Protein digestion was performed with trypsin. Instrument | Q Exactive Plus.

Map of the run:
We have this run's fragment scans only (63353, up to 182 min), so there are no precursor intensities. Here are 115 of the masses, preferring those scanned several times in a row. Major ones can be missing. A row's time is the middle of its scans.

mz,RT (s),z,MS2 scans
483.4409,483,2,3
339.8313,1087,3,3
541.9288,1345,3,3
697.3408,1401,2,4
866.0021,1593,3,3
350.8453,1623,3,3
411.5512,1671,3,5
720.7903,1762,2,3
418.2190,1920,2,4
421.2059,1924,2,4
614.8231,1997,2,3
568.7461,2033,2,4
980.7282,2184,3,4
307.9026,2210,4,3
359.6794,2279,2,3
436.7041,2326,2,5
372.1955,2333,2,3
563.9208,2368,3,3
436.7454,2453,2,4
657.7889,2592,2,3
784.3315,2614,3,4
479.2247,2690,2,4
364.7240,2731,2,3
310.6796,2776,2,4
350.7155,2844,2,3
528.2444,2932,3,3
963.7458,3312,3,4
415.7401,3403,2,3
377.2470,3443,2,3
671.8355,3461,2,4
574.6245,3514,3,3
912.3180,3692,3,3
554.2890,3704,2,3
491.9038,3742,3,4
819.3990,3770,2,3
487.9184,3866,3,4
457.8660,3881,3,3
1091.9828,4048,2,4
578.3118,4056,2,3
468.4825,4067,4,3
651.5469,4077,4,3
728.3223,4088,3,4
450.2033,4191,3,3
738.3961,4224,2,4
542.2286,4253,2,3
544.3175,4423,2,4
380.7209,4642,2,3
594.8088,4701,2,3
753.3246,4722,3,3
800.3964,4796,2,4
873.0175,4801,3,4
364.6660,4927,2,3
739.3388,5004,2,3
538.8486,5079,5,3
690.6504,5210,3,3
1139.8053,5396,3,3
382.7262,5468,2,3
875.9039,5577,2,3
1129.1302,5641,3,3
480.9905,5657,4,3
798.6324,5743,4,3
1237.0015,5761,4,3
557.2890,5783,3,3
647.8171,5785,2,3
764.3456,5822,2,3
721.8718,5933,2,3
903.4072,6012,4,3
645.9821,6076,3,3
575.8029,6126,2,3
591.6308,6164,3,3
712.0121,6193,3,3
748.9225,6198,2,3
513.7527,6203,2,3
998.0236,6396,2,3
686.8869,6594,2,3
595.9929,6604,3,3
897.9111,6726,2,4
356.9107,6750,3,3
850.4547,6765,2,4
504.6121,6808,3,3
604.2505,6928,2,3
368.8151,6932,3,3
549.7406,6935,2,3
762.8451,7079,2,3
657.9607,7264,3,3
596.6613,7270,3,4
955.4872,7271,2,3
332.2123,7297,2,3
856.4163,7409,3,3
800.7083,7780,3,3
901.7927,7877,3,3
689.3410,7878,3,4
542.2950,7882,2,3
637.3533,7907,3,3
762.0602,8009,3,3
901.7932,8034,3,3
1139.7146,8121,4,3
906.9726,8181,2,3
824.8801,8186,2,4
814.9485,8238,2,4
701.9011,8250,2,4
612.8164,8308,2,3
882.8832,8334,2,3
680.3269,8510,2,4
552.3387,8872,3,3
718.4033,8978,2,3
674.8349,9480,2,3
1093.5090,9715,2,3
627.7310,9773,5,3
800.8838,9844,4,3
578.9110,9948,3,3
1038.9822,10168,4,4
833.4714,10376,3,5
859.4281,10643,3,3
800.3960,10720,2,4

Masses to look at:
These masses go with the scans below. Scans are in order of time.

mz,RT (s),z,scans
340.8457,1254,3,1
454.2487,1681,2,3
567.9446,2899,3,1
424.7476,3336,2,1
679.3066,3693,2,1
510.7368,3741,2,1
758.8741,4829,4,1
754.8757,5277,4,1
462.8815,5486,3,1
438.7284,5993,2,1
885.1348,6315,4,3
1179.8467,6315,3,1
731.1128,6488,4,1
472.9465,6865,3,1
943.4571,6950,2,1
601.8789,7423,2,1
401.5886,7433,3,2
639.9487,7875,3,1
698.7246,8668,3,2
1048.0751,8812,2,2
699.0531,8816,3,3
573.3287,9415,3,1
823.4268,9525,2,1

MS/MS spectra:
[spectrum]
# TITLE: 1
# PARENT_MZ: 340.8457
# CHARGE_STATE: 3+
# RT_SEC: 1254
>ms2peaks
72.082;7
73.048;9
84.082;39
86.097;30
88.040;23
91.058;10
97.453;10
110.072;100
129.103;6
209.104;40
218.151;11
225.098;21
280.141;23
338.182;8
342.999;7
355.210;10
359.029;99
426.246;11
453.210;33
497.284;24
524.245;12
Explained peaks: 218.151 y2 +AK, 355.210 y3 +H, 426.246 y4 +A, 497.284 y5 +A, 225.098 b2 +HS, 338.182 b3 +L, 453.210 b4 +D, 524.245 b5 +A, 129.103 y1-H2O, 209.104 int(AH), 280.141 int(AAH), 84.082 K-NH3 immonium, 86.097 L/I immonium, 88.040 D immonium, 110.072 H immonium
Putative peptide: HSLDAAAHAK (secure, 99%)

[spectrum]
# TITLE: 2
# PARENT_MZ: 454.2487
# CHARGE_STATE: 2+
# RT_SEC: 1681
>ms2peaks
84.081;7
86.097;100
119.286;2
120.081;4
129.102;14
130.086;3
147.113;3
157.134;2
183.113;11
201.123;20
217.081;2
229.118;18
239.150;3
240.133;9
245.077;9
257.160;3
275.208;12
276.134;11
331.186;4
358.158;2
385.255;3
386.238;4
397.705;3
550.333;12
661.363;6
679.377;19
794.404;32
Explained peaks: 147.113 y1 +K, 275.208 y2 +K, 550.333 y4 +FQ, 679.377 y5 +E, 794.404 y6 +D, 397.705 y6(2+), 229.118 b2 +LD, 358.158 b3 +E, 129.102 y1-H2O, 130.086 y1-NH3, 385.255 y3-H2O, 386.238 y3-NH3, 661.363 y5-H2O, 331.186 y5-H2O(2+), 201.123 a2, 217.081 int(DE-CO), 245.077 int(DE), 257.160 int(QK), 276.134 int(FQ), 84.081 K-NH3 immonium, 86.097 L/I immonium, 120.081 F immonium
Putative peptide: LDEFQKK (secure, 99%)

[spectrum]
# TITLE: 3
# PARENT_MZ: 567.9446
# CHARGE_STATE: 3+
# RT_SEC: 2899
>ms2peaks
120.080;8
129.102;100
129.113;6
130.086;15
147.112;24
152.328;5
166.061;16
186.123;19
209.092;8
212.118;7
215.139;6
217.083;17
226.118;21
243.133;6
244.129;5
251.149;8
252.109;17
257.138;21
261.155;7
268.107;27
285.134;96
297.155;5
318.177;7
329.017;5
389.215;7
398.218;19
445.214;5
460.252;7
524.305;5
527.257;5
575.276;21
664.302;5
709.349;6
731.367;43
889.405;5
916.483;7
Explained peaks: 147.112 y1 +K, 261.155 y2 +N, 318.177 y3 +G, 389.215 y4 +A, 460.252 y5 +A, 575.276 y6 +D, 731.367 y8 +GV, 916.483 y10 +GK, 285.134 b2 +FH, 398.218 b3 +I, 527.257 b4 +E, 129.102 y1-H2O, 130.086 y1-NH3, 244.129 y2-NH3, 257.138 a2, 186.123 int(GK), 215.139 int(IE-CO), 243.133 int(IE), 251.149 int(HI), 120.080 F immonium
Putative peptide: FHIEEEGKGVDAAGNK at M+1 (secure, 99%)

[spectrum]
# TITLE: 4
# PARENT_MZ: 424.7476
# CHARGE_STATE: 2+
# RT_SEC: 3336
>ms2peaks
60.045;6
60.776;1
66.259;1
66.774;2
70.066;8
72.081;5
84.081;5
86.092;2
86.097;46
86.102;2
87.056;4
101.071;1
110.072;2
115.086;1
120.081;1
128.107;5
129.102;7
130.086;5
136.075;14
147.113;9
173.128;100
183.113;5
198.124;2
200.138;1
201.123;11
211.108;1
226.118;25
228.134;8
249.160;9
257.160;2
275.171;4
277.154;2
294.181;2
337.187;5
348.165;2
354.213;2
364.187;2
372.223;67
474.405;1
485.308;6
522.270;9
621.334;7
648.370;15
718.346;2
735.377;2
Explained peaks: 147.113 y1 +K, 275.171 y2 +Q, 372.223 y3 +P, 485.308 y4 +L, 648.370 y5 +Y, 201.123 b2 +SI, 364.187 b3 +Y, 129.102 y1-H2O, 130.086 y1-NH3, 257.160 y2-H2O, 354.213 y3-H2O, 183.113 b2-H2O, 60.045 a1, 173.128 a2, 198.124 int(PQ-CO), 226.118 int(PQ), 249.160 int(IY-CO), 277.154 int(IY), 70.066 P immonium, 84.081 K-NH3 immonium, 86.097 L/I immonium, 101.071 Q immonium, 136.075 Y immonium
Putative peptide: SIYLPQK (secure, 98%)

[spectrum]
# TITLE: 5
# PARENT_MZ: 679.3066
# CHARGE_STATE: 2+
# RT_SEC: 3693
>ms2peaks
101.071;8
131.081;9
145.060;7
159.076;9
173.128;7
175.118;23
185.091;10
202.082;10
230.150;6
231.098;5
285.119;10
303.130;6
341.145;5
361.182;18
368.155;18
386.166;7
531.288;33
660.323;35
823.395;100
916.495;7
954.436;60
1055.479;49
Explained peaks: 175.118 y1 +R, 361.182 y3 +GE, 531.288 y5 +GI, 823.395 y7 +YE, 954.436 y8 +M, 1055.479 y9 +T, 145.060 b2 +SG, 202.082 b3 +G, 303.130 b4 +T, 285.119 b4-H2O, 386.166 b5-H2O, 131.081 int(GT-CO), 159.076 int(GT)
Putative peptide: SGGTTMYEGIGER (secure, 99%)

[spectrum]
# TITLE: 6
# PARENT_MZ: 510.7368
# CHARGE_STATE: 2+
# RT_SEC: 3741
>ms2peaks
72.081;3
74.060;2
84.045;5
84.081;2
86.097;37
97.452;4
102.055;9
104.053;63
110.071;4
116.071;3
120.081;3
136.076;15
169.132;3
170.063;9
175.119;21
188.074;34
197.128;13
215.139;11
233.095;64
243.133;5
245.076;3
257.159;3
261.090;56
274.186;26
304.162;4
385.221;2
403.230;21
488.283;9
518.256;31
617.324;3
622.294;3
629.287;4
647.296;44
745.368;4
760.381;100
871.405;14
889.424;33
Explained peaks: 175.119 y1 +R, 274.186 y2 +V, 403.230 y3 +E, 518.256 y4 +D, 647.296 y5 +E, 760.381 y6 +L, 889.424 y7 +E, 261.090 b2 +ME, 257.159 y2-NH3, 385.221 y3-H2O, 629.287 y5-H2O, 871.405 y7-H2O, 233.095 a2, 215.139 int(EL-CO), 243.133 int(EL), 245.076 int(ED), 72.081 V immonium, 84.045 E-H2O immonium, 86.097 L/I immonium, 102.055 E immonium, 104.053 M immonium
Putative peptide: MELEDEVR (secure, 99%)

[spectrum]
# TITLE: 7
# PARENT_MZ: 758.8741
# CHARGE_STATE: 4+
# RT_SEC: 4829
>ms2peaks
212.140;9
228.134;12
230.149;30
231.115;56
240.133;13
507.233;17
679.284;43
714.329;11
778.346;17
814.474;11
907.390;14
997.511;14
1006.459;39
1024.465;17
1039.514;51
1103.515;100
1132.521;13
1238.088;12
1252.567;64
Explained peaks: 507.233 y4, 679.284 y6 +GD, 778.346 y7 +V, 907.390 y8 +E, 1006.459 y9 +V, 1103.515 y10 +P, 231.115 b2 +MV, 1039.514 y10-CH4SO, 212.140 int(TK-H2O), 228.134 int(QV), 230.149 int(TK)
Putative peptide: MVVTKPEGQEQFQVAEKPVEVGDGM[+15.9949]QR (probable, 90%)

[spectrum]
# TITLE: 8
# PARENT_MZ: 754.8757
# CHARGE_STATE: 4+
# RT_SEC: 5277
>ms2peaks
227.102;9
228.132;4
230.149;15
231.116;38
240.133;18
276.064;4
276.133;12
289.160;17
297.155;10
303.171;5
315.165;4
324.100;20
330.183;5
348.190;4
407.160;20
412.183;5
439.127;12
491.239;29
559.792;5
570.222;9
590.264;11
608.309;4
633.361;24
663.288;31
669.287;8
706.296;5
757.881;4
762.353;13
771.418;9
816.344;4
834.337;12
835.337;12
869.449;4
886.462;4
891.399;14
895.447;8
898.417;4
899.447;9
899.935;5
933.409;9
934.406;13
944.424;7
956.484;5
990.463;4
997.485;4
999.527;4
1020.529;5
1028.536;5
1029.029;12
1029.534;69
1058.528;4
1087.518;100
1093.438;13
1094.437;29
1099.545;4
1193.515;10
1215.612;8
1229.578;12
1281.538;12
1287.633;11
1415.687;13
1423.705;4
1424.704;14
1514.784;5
Relative to scan 7, the neutral mass is about 15.99 Da lighter. The peaks in common include scan 7's b2. Shifted by that mass: that scan's y4 to 491.239, y6 to 663.288, y7 to 762.353, y8 to 891.399, y9 to 990.463.
Explained peaks: 491.239 y4, 663.288 y6 +GD, 762.353 y7 +V, 891.399 y8 +E, 990.463 y9 +V, 1087.518 y10 +P, 1215.612 y11 +K, 608.309 y11(2+), 1415.687 y13 +AE, 757.881 y14(2+) +V, 895.447 y16(2+) +FQ, 1229.578 y22(2+), 231.116 b2 +MV, 330.183 b3 +V, 1099.545 b10, 956.484 b17-H2O(2+), 412.183 int(PEGQ), 669.287 int(PEGQEQ)
Putative peptide: MVVTKPEGQEQFQVAEKPVEVGDGMQR (secure, 99%)

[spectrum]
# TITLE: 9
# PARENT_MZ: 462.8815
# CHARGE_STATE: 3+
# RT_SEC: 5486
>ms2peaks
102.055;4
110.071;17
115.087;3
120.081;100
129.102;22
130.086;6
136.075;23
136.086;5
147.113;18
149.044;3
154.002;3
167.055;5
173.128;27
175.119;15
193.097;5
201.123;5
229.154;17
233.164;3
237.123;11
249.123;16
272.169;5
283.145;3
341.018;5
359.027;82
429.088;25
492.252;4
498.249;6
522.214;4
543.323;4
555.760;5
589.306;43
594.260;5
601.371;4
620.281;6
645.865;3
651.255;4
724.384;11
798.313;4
Explained peaks: 175.119 y1 +R, 272.169 y2 +P, 492.252 y4 +GY, 589.306 y5 +P, 498.249 y9(2+), 555.760 y10(2+) +D, 620.281 y11(2+) +E, 798.313 b7, 249.123 a2, 102.055 E immonium, 120.081 F immonium, 136.075 Y immonium
Putative peptide: FEDGVLDPGYPR with a sodium ion in place of a proton (+21.982 Da) (unlocalised) (probable, 90%)

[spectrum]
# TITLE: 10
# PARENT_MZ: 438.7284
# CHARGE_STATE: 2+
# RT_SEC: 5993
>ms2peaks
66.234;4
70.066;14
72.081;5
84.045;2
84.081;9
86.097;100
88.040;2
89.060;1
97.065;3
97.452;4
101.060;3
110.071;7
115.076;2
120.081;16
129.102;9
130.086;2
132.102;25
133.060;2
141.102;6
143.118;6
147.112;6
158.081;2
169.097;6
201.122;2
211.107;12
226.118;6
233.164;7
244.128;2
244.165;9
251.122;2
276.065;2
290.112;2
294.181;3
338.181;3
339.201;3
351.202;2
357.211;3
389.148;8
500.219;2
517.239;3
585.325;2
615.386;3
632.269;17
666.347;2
Explained peaks: 132.102 y1 +L, 244.128 b2 +DK, 357.211 b3 +L, 517.239 b4 +C[+57.0215], 632.269 b5 +D, 226.118 b2-H2O, 339.201 b3-H2O, 500.219 b4-NH3, 88.040 a1, 276.065 int(C[+57.0215]D), 389.148 int(LC[+57.0215]D), 84.081 K-NH3 immonium, 86.097 L/I immonium
Putative peptide: DKLC[+57.0215]DLL (probable, 95%)

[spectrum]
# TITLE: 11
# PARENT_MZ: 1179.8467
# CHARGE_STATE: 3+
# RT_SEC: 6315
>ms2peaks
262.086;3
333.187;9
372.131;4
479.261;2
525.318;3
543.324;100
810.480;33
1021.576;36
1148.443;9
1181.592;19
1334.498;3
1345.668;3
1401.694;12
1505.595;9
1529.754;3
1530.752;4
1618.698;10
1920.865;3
Explained peaks: 333.187 y3 +GTR, 543.324 y5 +PI, 810.480 y8 +PGI, 1021.576 y10 +PN, 1181.592 y11 +C[+57.0215], 1401.694 y13 +GY, 1529.754 y15 +GA, 262.086 b2 +TC[+57.0215], 1148.443 b9, 1505.595 b13, 1618.698 b14 +I, 525.318 y5-H2O, 372.131 b3-H2O, 479.261 int(PNPGI), 1530.752 y15 M+1
Putative peptide: TC[+57.0215]QEN[+0.9840]GRWDGQTAIC[+57.0215]DDGAGYC[+57.0215]PNPGIPIGTR (probable, 85%)

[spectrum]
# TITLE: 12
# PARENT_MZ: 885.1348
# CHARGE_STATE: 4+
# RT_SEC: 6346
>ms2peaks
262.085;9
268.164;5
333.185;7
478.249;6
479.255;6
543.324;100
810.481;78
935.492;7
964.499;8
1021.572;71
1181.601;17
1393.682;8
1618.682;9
The same neutral mass as scan 11, in a different charge state. The peaks in common include scan 11's b2, b14, y3, y5, y8, y10 and y11.
Explained peaks: 333.185 y3 +GTR, 543.324 y5 +PI, 810.481 y8 +PGI, 1021.572 y10 +PN, 1181.601 y11 +C[+57.0215], 262.085 b2 +TC[+57.0215], 1618.682 b14, 268.164 int(PGI), 479.255 int(PNPGI)
Putative peptide: TC[+57.0215]QEN[+0.9840]GRWDGQTAIC[+57.0215]DDGAGYC[+57.0215]PNPGIPIGTR (uncertain, 55%)

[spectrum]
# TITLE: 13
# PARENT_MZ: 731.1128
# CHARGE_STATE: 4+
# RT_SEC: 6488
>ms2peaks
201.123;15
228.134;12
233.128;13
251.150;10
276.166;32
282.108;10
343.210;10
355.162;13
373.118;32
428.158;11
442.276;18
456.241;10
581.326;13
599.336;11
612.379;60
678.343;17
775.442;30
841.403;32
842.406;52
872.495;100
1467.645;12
Explained peaks: 343.210 y3 +APR, 442.276 y4 +V, 612.379 y6 +GL, 775.442 y7 +Y, 872.495 y8 +P, 1467.645 b17, 228.134 int(LN), 355.162 int(GPEA)
Putative peptide: AGGSN[+0.9840]GGSGNKPQGPEAPAEGLNPYGLVAPR at M+1 (uncertain, 45%); else AGGSNGGSGN[+0.9840]KPQGPEAPAEGLNPYGLVAPR at M+1 (outside chance, 10%)

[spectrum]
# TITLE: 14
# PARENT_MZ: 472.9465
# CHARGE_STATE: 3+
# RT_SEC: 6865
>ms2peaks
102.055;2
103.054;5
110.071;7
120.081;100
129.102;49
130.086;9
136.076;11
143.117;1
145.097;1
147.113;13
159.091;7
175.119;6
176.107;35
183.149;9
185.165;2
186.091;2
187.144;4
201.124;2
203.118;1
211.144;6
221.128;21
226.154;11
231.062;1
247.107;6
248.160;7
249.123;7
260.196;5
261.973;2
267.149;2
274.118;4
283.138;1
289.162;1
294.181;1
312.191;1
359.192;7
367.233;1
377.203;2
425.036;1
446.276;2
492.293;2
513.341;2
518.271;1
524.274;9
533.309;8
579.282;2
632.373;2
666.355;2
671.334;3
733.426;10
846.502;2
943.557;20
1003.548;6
Explained peaks: 147.113 y1 +K, 260.196 y2 +L, 446.276 y3 +W, 533.309 y4 +S, 632.373 y5 +V, 733.426 y6 +T, 846.502 y7 +I, 943.557 y8 +P, 249.123 b2 +FT, 129.102 y1-H2O, 130.086 y1-NH3, 221.128 a2, 183.149 int(PI-CO), 201.124 int(TV), 211.144 int(PI), 226.154 int(PK), 274.118 int(SW), 294.181 int(PIT-H2O), 312.191 int(PIT), 120.081 F immonium, 159.091 W immonium
Putative peptide: FTPKPITVSWLK (secure, 99%)

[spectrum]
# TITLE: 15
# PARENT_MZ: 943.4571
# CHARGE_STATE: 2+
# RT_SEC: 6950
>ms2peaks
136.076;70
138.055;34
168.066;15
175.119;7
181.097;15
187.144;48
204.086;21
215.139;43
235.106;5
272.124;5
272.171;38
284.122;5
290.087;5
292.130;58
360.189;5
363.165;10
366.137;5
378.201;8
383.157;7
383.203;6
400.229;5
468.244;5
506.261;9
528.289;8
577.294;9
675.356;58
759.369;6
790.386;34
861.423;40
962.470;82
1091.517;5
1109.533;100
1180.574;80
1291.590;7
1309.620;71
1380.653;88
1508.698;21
Explained peaks: 175.119 y1 +R, 272.171 y2 +P, 400.229 y3 +Q, 528.289 y4 +Q, 675.356 y5 +F, 790.386 y6 +D, 861.423 y7 +A, 962.470 y8 +T, 1109.533 y9 +F, 1180.574 y10 +A, 1309.620 y11 +E, 1380.653 y12 +A, 1508.698 y13 +Q, 215.139 b2 +TL, 378.201 b3 +Y, 506.261 b4 +Q, 577.294 b5 +A, 383.203 y3-NH3, 1091.517 y9-H2O, 1291.590 y11-H2O, 360.189 b3-H2O, 759.369 b7-H2O, 187.144 a2, 272.124 int(AEA), 292.130 int(YQ), 363.165 int(YQA), 136.076 Y immonium
Putative peptide: TLYQAEAFTADFQQPR (secure, 99%)

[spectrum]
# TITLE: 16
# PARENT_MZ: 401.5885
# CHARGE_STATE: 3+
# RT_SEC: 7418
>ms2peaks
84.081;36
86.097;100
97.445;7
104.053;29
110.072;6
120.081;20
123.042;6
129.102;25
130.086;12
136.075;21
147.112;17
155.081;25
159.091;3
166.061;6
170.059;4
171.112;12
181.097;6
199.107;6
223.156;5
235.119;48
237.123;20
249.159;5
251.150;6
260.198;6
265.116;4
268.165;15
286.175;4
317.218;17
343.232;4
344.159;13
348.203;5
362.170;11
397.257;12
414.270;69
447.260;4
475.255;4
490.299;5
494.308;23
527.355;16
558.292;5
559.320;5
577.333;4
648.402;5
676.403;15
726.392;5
Explained peaks: 147.112 y1 +K, 260.198 y2 +L, 317.218 y3 +G, 414.270 y4 +P, 527.355 y5 +L, 343.232 b3 +KTL, 490.299 b4 +F, 577.333 b5 +S, 676.403 b6 +V, 129.102 y1-H2O, 130.086 y1-NH3, 559.320 b5-H2O, 648.402 a6, 155.081 int(PG), 171.112 int(GL), 268.165 int(LPG), 447.260 int(LFSV), 84.081 K-NH3 immonium, 86.097 L/I immonium, 120.081 F immonium
Putative peptide: KTLFSVLPGLK (secure, 99%)

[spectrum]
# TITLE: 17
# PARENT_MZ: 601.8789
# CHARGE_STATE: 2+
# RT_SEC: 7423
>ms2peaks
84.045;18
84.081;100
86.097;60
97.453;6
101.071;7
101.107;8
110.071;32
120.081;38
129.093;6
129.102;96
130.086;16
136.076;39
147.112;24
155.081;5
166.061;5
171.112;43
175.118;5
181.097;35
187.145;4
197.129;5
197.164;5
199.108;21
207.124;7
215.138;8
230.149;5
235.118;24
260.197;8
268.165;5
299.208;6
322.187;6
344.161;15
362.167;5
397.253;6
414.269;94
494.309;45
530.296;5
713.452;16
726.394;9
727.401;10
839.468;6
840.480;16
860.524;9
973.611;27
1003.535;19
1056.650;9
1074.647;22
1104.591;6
The same neutral mass as scan 16, at another charge and at about the same time. Shared peaks include that scan's y1, y2 and y4.
Explained peaks: 147.112 y1 +K, 260.197 y2 +L, 414.269 y4 +PG, 713.452 y7 +SVL, 860.524 y8 +F, 973.611 y9 +L, 1074.647 y10 +T, 230.149 b2 +KT, 1056.650 b10, 129.102 y1-H2O, 130.086 y1-NH3, 299.208 y3-H2O, 101.107 a1, 268.165 int(LPG), 84.081 K-NH3 immonium, 86.097 L/I immonium, 120.081 F immonium
Putative peptide: KTLFSVLPGLK (secure, 99%)

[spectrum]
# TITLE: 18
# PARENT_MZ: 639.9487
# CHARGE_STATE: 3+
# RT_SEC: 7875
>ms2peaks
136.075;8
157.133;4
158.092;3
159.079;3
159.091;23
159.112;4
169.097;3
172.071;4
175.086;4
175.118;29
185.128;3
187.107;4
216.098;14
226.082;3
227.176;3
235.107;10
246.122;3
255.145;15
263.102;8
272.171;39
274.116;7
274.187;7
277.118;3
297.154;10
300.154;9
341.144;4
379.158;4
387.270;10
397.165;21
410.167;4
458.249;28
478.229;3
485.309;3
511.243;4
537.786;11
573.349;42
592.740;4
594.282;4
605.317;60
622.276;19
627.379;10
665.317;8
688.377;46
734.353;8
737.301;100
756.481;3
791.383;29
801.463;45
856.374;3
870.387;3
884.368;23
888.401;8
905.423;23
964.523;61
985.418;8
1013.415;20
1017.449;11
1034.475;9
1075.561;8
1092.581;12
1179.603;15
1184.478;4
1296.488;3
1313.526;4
Explained peaks: 175.118 y1 +R, 272.171 y2 +P, 458.249 y3 +W, 605.317 y4 +F, 734.353 y5 +E, 791.383 y6 +G, 905.423 y7 +N, 1034.475 y8 +E, 397.165 b3 +C[+39.9949]PR, 622.276 b5 +PQ, 737.301 b6 +D, 884.368 b7 +F, 1013.415 b8 +E, 1184.478 b10 +NG, 592.740 b10(2+), 1313.526 b11 +E, 158.092 y1-NH3, 255.145 y2-NH3, 888.401 y7-NH3, 1017.449 y8-NH3, 379.158 b3-H2O, 1296.488 b11-NH3, 594.282 a5, 856.374 a7, 985.418 a8, 172.071 int(NG), 235.107 int(DF-CO), 263.102 int(DF), 277.118 int(FE), 341.144 int(PQD), 159.091 W immonium
Putative peptide: C[+39.9949]PRPQDFENGEFWPR (favoured, 70%)

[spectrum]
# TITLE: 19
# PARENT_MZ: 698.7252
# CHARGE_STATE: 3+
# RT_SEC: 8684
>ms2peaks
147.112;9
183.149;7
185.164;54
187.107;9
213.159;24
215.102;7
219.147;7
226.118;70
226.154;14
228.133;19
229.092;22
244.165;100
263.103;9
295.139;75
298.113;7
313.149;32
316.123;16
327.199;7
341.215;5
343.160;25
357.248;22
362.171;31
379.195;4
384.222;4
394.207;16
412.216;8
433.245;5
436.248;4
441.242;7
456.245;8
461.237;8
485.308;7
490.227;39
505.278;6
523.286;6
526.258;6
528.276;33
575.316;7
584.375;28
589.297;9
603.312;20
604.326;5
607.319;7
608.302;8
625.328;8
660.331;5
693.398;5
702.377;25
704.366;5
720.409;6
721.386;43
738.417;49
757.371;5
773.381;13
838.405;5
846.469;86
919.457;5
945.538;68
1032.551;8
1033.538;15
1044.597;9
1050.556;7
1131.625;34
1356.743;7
Explained peaks: 147.112 y1 +K, 244.165 y2 +P, 357.248 y3 +I, 485.308 y4 +Q, 584.375 y5 +V, 846.469 y7 +FD, 945.538 y8 +V, 1044.597 y9 +V, 1131.625 y10 +S, 1356.743 y12 +PQ, 213.159 b2 +LV, 327.199 b3 +N, 441.242 b4 +N, 528.276 b5 +S, 625.328 b6 +P, 738.417 b7 +L, 1050.556 b10 +PQS, 226.154 y2-H2O, 607.319 b6-H2O, 608.302 b6-NH3, 720.409 b7-H2O, 721.386 b7-NH3, 1032.551 b10-H2O, 1033.538 b10-NH3, 185.164 a2, 187.107 int(SV), 215.102 int(DV), 226.118 int(PQ), 228.133 int(VQ), 229.092 int(NN), 263.103 int(FD), 295.139 int(PQS-H2O), 298.113 int(NNS-H2O), 313.149 int(PQS), 316.123 int(NNS), 341.215 int(VQI), 343.160 int(DVQ), 362.171 int(VFD), 412.216 int(NSPL), 433.245 int(SVVF), 456.245 int(DVQI), 461.237 int(VVFD), 490.227 int(FDVQ), 523.286 int(PLPQS)
Putative peptide: LVNNSPLPQSVVFDVQIPK (secure, 99%)

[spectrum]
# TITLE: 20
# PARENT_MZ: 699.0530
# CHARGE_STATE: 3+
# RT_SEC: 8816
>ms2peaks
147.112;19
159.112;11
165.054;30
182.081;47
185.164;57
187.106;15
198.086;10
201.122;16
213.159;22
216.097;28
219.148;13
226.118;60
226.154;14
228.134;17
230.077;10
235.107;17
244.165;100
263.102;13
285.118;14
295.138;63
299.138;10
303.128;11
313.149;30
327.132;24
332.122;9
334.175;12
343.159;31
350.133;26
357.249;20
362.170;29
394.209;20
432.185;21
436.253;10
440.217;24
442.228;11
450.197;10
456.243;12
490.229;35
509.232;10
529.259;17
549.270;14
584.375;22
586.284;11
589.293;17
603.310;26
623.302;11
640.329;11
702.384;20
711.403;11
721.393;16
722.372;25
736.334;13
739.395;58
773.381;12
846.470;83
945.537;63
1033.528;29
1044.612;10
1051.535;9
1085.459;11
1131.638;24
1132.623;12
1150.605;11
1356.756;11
Compared with scan 19, this peptide measures about 0.98 Da heavier. Shared peaks include that scan's y2, y3, y5, y7, y8, y9, y10 and y12. Moved by the same mass: that scan's b4 to 442.228, b5 to 529.259, b7 to 739.395, b10 to 1051.535.
Explained peaks: 147.112 y1 +K, 244.165 y2 +P, 357.249 y3 +I, 584.375 y5 +VQ, 846.470 y7 +FD, 945.537 y8 +V, 1044.612 y9 +V, 1131.638 y10 +S, 1356.756 y12 +PQ, 213.159 b2 +LV, 442.228 b4 +NN[+0.9840], 529.259 b5 +S, 739.395 b7 +PL, 1051.535 b10 +PQS, 1150.605 b11 +V, 226.154 y2-H2O, 722.372 b7-NH3, 1033.528 b10-H2O, 185.164 a2, 711.403 a7, 159.112 int(SV-CO), 187.106 int(SV), 198.086 int(QS-H2O), 216.097 int(QS), 226.118 int(PQ), 228.134 int(VQ), 230.077 int(NN[+0.9840]), 235.107 int(FD-CO), 263.102 int(FD), 295.138 int(PQS-H2O), 313.149 int(PQS), 343.159 int(DVQ), 362.170 int(VFD), 436.253 int(PLPQ), 456.243 int(DVQI), 490.229 int(FDVQ)
Putative peptide: LVNN[+0.9840]SPLPQSVVFDVQIPK (favoured, 65%); else LVN[+0.9840]NSPLPQSVVFDVQIPK (outside chance, 35%)

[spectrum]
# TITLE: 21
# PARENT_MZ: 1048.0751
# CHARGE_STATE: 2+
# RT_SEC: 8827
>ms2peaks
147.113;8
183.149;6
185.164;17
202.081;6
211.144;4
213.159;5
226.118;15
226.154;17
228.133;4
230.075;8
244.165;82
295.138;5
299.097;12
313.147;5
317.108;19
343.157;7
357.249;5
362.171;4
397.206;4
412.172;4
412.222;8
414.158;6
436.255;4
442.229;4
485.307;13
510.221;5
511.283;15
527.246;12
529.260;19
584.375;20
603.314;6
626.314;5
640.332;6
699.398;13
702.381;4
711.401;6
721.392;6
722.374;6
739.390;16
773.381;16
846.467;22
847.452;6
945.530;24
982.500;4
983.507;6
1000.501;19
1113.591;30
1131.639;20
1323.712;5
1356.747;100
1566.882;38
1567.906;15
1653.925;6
Compared with scan 19, the neutral mass is about 0.98 Da heavier. Shared peaks include that scan's y2, y3, y4, y5, y7, y8, y10 and y12. Moved by the same mass: scan 19's b4 to 442.229, b5 to 529.260, b6 to 626.314, b7 to 739.390.
Explained peaks: 147.113 y1 +K, 244.165 y2 +P, 357.249 y3 +I, 485.307 y4 +Q, 584.375 y5 +V, 699.398 y6 +D, 846.467 y7 +F, 945.530 y8 +V, 1131.639 y10 +SV, 1356.747 y12 +PQ, 1566.882 y14 +PL, 1653.925 y15 +S, 213.159 b2 +LV, 442.229 b4 +N[+0.9840]N, 529.260 b5 +S, 626.314 b6 +P, 739.390 b7 +L, 226.154 y2-H2O, 721.392 b7-H2O, 722.374 b7-NH3, 185.164 a2, 711.401 a7, 183.149 int(PL-CO), 202.081 int(NS), 211.144 int(PL), 226.118 int(PQ), 228.133 int(VQ), 230.075 int(N[+0.9840]N), 295.138 int(PQS-H2O), 299.097 int(N[+0.9840]NS-H2O), 313.147 int(PQS), 317.108 int(N[+0.9840]NS), 343.157 int(DVQ), 362.171 int(VFD), 414.158 int(N[+0.9840]NSP), 436.255 int(PLPQ), 511.283 int(PQSVV)
Putative peptide: LVN[+0.9840]NSPLPQSVVFDVQIPK (favoured, 65%); else LVNN[+0.9840]SPLPQSVVFDVQIPK (outside chance, 30%)

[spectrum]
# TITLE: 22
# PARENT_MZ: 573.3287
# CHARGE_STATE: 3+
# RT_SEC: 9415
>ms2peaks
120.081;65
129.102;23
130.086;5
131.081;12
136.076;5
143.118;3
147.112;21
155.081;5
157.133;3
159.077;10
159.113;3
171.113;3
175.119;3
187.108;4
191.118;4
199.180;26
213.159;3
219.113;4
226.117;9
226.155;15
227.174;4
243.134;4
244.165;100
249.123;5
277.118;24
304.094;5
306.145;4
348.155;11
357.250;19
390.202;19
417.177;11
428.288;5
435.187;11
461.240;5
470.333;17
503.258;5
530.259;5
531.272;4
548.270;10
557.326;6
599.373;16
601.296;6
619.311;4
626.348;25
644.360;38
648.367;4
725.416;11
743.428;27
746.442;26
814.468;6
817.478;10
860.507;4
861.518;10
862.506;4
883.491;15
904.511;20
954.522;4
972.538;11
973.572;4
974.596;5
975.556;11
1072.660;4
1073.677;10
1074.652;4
Explained peaks: 147.112 y1 +K, 244.165 y2 +P, 357.250 y3 +I, 470.333 y4 +I, 599.373 y5 +E, 746.442 y6 +F, 817.478 y7 +A, 904.511 y8 +S, 975.556 y9 +A, 428.288 b4, 557.326 b5 +E, 644.360 b6 +S, 743.428 b7 +V, 814.468 b8 +A, 972.538 b10 +SA, 129.102 y1-H2O, 130.086 y1-NH3, 226.155 y2-H2O, 626.348 b6-H2O, 725.416 b7-H2O, 883.491 b9-H2O, 954.522 b10-H2O, 131.081 int(AS-CO), 143.118 int(VA-CO), 159.077 int(AS), 159.113 int(SV-CO), 171.113 int(VA), 187.108 int(SV), 191.118 int(AF-CO), 199.180 int(II-CO), 213.159 int(VI), 219.113 int(AF), 227.174 int(II), 243.134 int(IE), 249.123 int(FE-CO), 277.118 int(FE), 306.145 int(SAF), 348.155 int(AFE), 390.202 int(FEI), 435.187 int(SAFE), 461.240 int(AFEI), 120.081 F immonium
Putative peptide: KSVIESVASAFEIIPK (secure, 99%)

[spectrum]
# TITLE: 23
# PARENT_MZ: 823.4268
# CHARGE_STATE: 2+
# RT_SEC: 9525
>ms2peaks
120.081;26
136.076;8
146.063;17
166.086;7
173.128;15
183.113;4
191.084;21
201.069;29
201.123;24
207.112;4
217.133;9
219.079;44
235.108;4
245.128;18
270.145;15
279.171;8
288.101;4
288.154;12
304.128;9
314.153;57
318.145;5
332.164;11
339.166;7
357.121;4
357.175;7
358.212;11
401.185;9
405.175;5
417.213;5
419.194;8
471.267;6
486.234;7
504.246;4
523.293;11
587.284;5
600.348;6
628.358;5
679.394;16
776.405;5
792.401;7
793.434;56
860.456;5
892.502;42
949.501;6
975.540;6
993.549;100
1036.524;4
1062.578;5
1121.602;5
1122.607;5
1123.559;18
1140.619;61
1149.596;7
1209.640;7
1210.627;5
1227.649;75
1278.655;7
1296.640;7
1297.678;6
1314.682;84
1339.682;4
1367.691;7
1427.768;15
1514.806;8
Explained peaks: 166.086 y1 +F, 279.171 y2 +L, 523.293 y4 +PF, 679.394 y5 +R, 793.434 y6 +N, 892.502 y7 +V, 993.549 y8 +T, 1140.619 y9 +F, 1227.649 y10 +S, 1314.682 y11 +S, 1427.768 y12 +L, 1514.806 y13 +S, 219.079 b2 +MS, 332.164 b3 +L, 419.194 b4 +S, 1123.559 b10, 1367.691 b12 +PF, 776.405 y6-NH3, 975.540 y8-H2O, 1122.607 y9-H2O, 1209.640 y10-H2O, 1210.627 y10-NH3, 201.069 b2-H2O, 314.153 b3-H2O, 401.185 b4-H2O, 191.084 a2, 1339.682 a12, 173.128 int(SL-CO), 183.113 int(SL-H2O), 201.123 int(SL), 207.112 int(SF-CO), 217.133 int(PF-CO), 235.108 int(SF), 245.128 int(PF), 270.145 int(SLS-H2O), 288.154 int(SLS), 358.212 int(PFL), 471.267 int(TVNR), 120.081 F immonium
Putative peptide: MSLSSFTVNRPFLF (secure, 99%)

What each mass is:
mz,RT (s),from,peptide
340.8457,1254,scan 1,HSLDAAAHAK
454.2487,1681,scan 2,LDEFQKK
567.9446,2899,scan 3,FHIEEEGKGVDAAGNK at M+1
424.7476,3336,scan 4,SIYLPQK
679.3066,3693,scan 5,SGGTTMYEGIGER
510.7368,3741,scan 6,MELEDEVR
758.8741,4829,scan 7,MVVTKPEGQEQFQVAEKPVEVGDGM[+15.9949]QR
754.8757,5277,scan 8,MVVTKPEGQEQFQVAEKPVEVGDGMQR
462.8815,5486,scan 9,"FEDGVLDPGYPR and a sodium ion in place of a proton (+21.982 Da), position not fixed by the fragments"
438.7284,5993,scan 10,DKLC[+57.0215]DLL
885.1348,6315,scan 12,TC[+57.0215]QEN[+0.9840]GRWDGQTAIC[+57.0215]DDGAGYC[+57.0215]PNPGIPIGTR (uncertain)
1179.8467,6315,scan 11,TC[+57.0215]QEN[+0.9840]GRWDGQTAIC[+57.0215]DDGAGYC[+57.0215]PNPGIPIGTR
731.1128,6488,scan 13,AGGSN[+0.9840]GGSGNKPQGPEAPAEGLNPYGLVAPR at M+1 (only a guess)
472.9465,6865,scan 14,FTPKPITVSWLK
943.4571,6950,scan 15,TLYQAEAFTADFQQPR
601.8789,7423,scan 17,KTLFSVLPGLK
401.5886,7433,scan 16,KTLFSVLPGLK
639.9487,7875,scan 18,C[+39.9949]PRPQDFENGEFWPR (uncertain)
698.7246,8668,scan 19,LVNNSPLPQSVVFDVQIPK
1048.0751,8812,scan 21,LVN[+0.9840]NSPLPQSVVFDVQIPK (site uncertain)
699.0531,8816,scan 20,LVNN[+0.9840]SPLPQSVVFDVQIPK (site uncertain)
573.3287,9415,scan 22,KSVIESVASAFEIIPK
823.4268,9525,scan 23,MSLSSFTVNRPFLF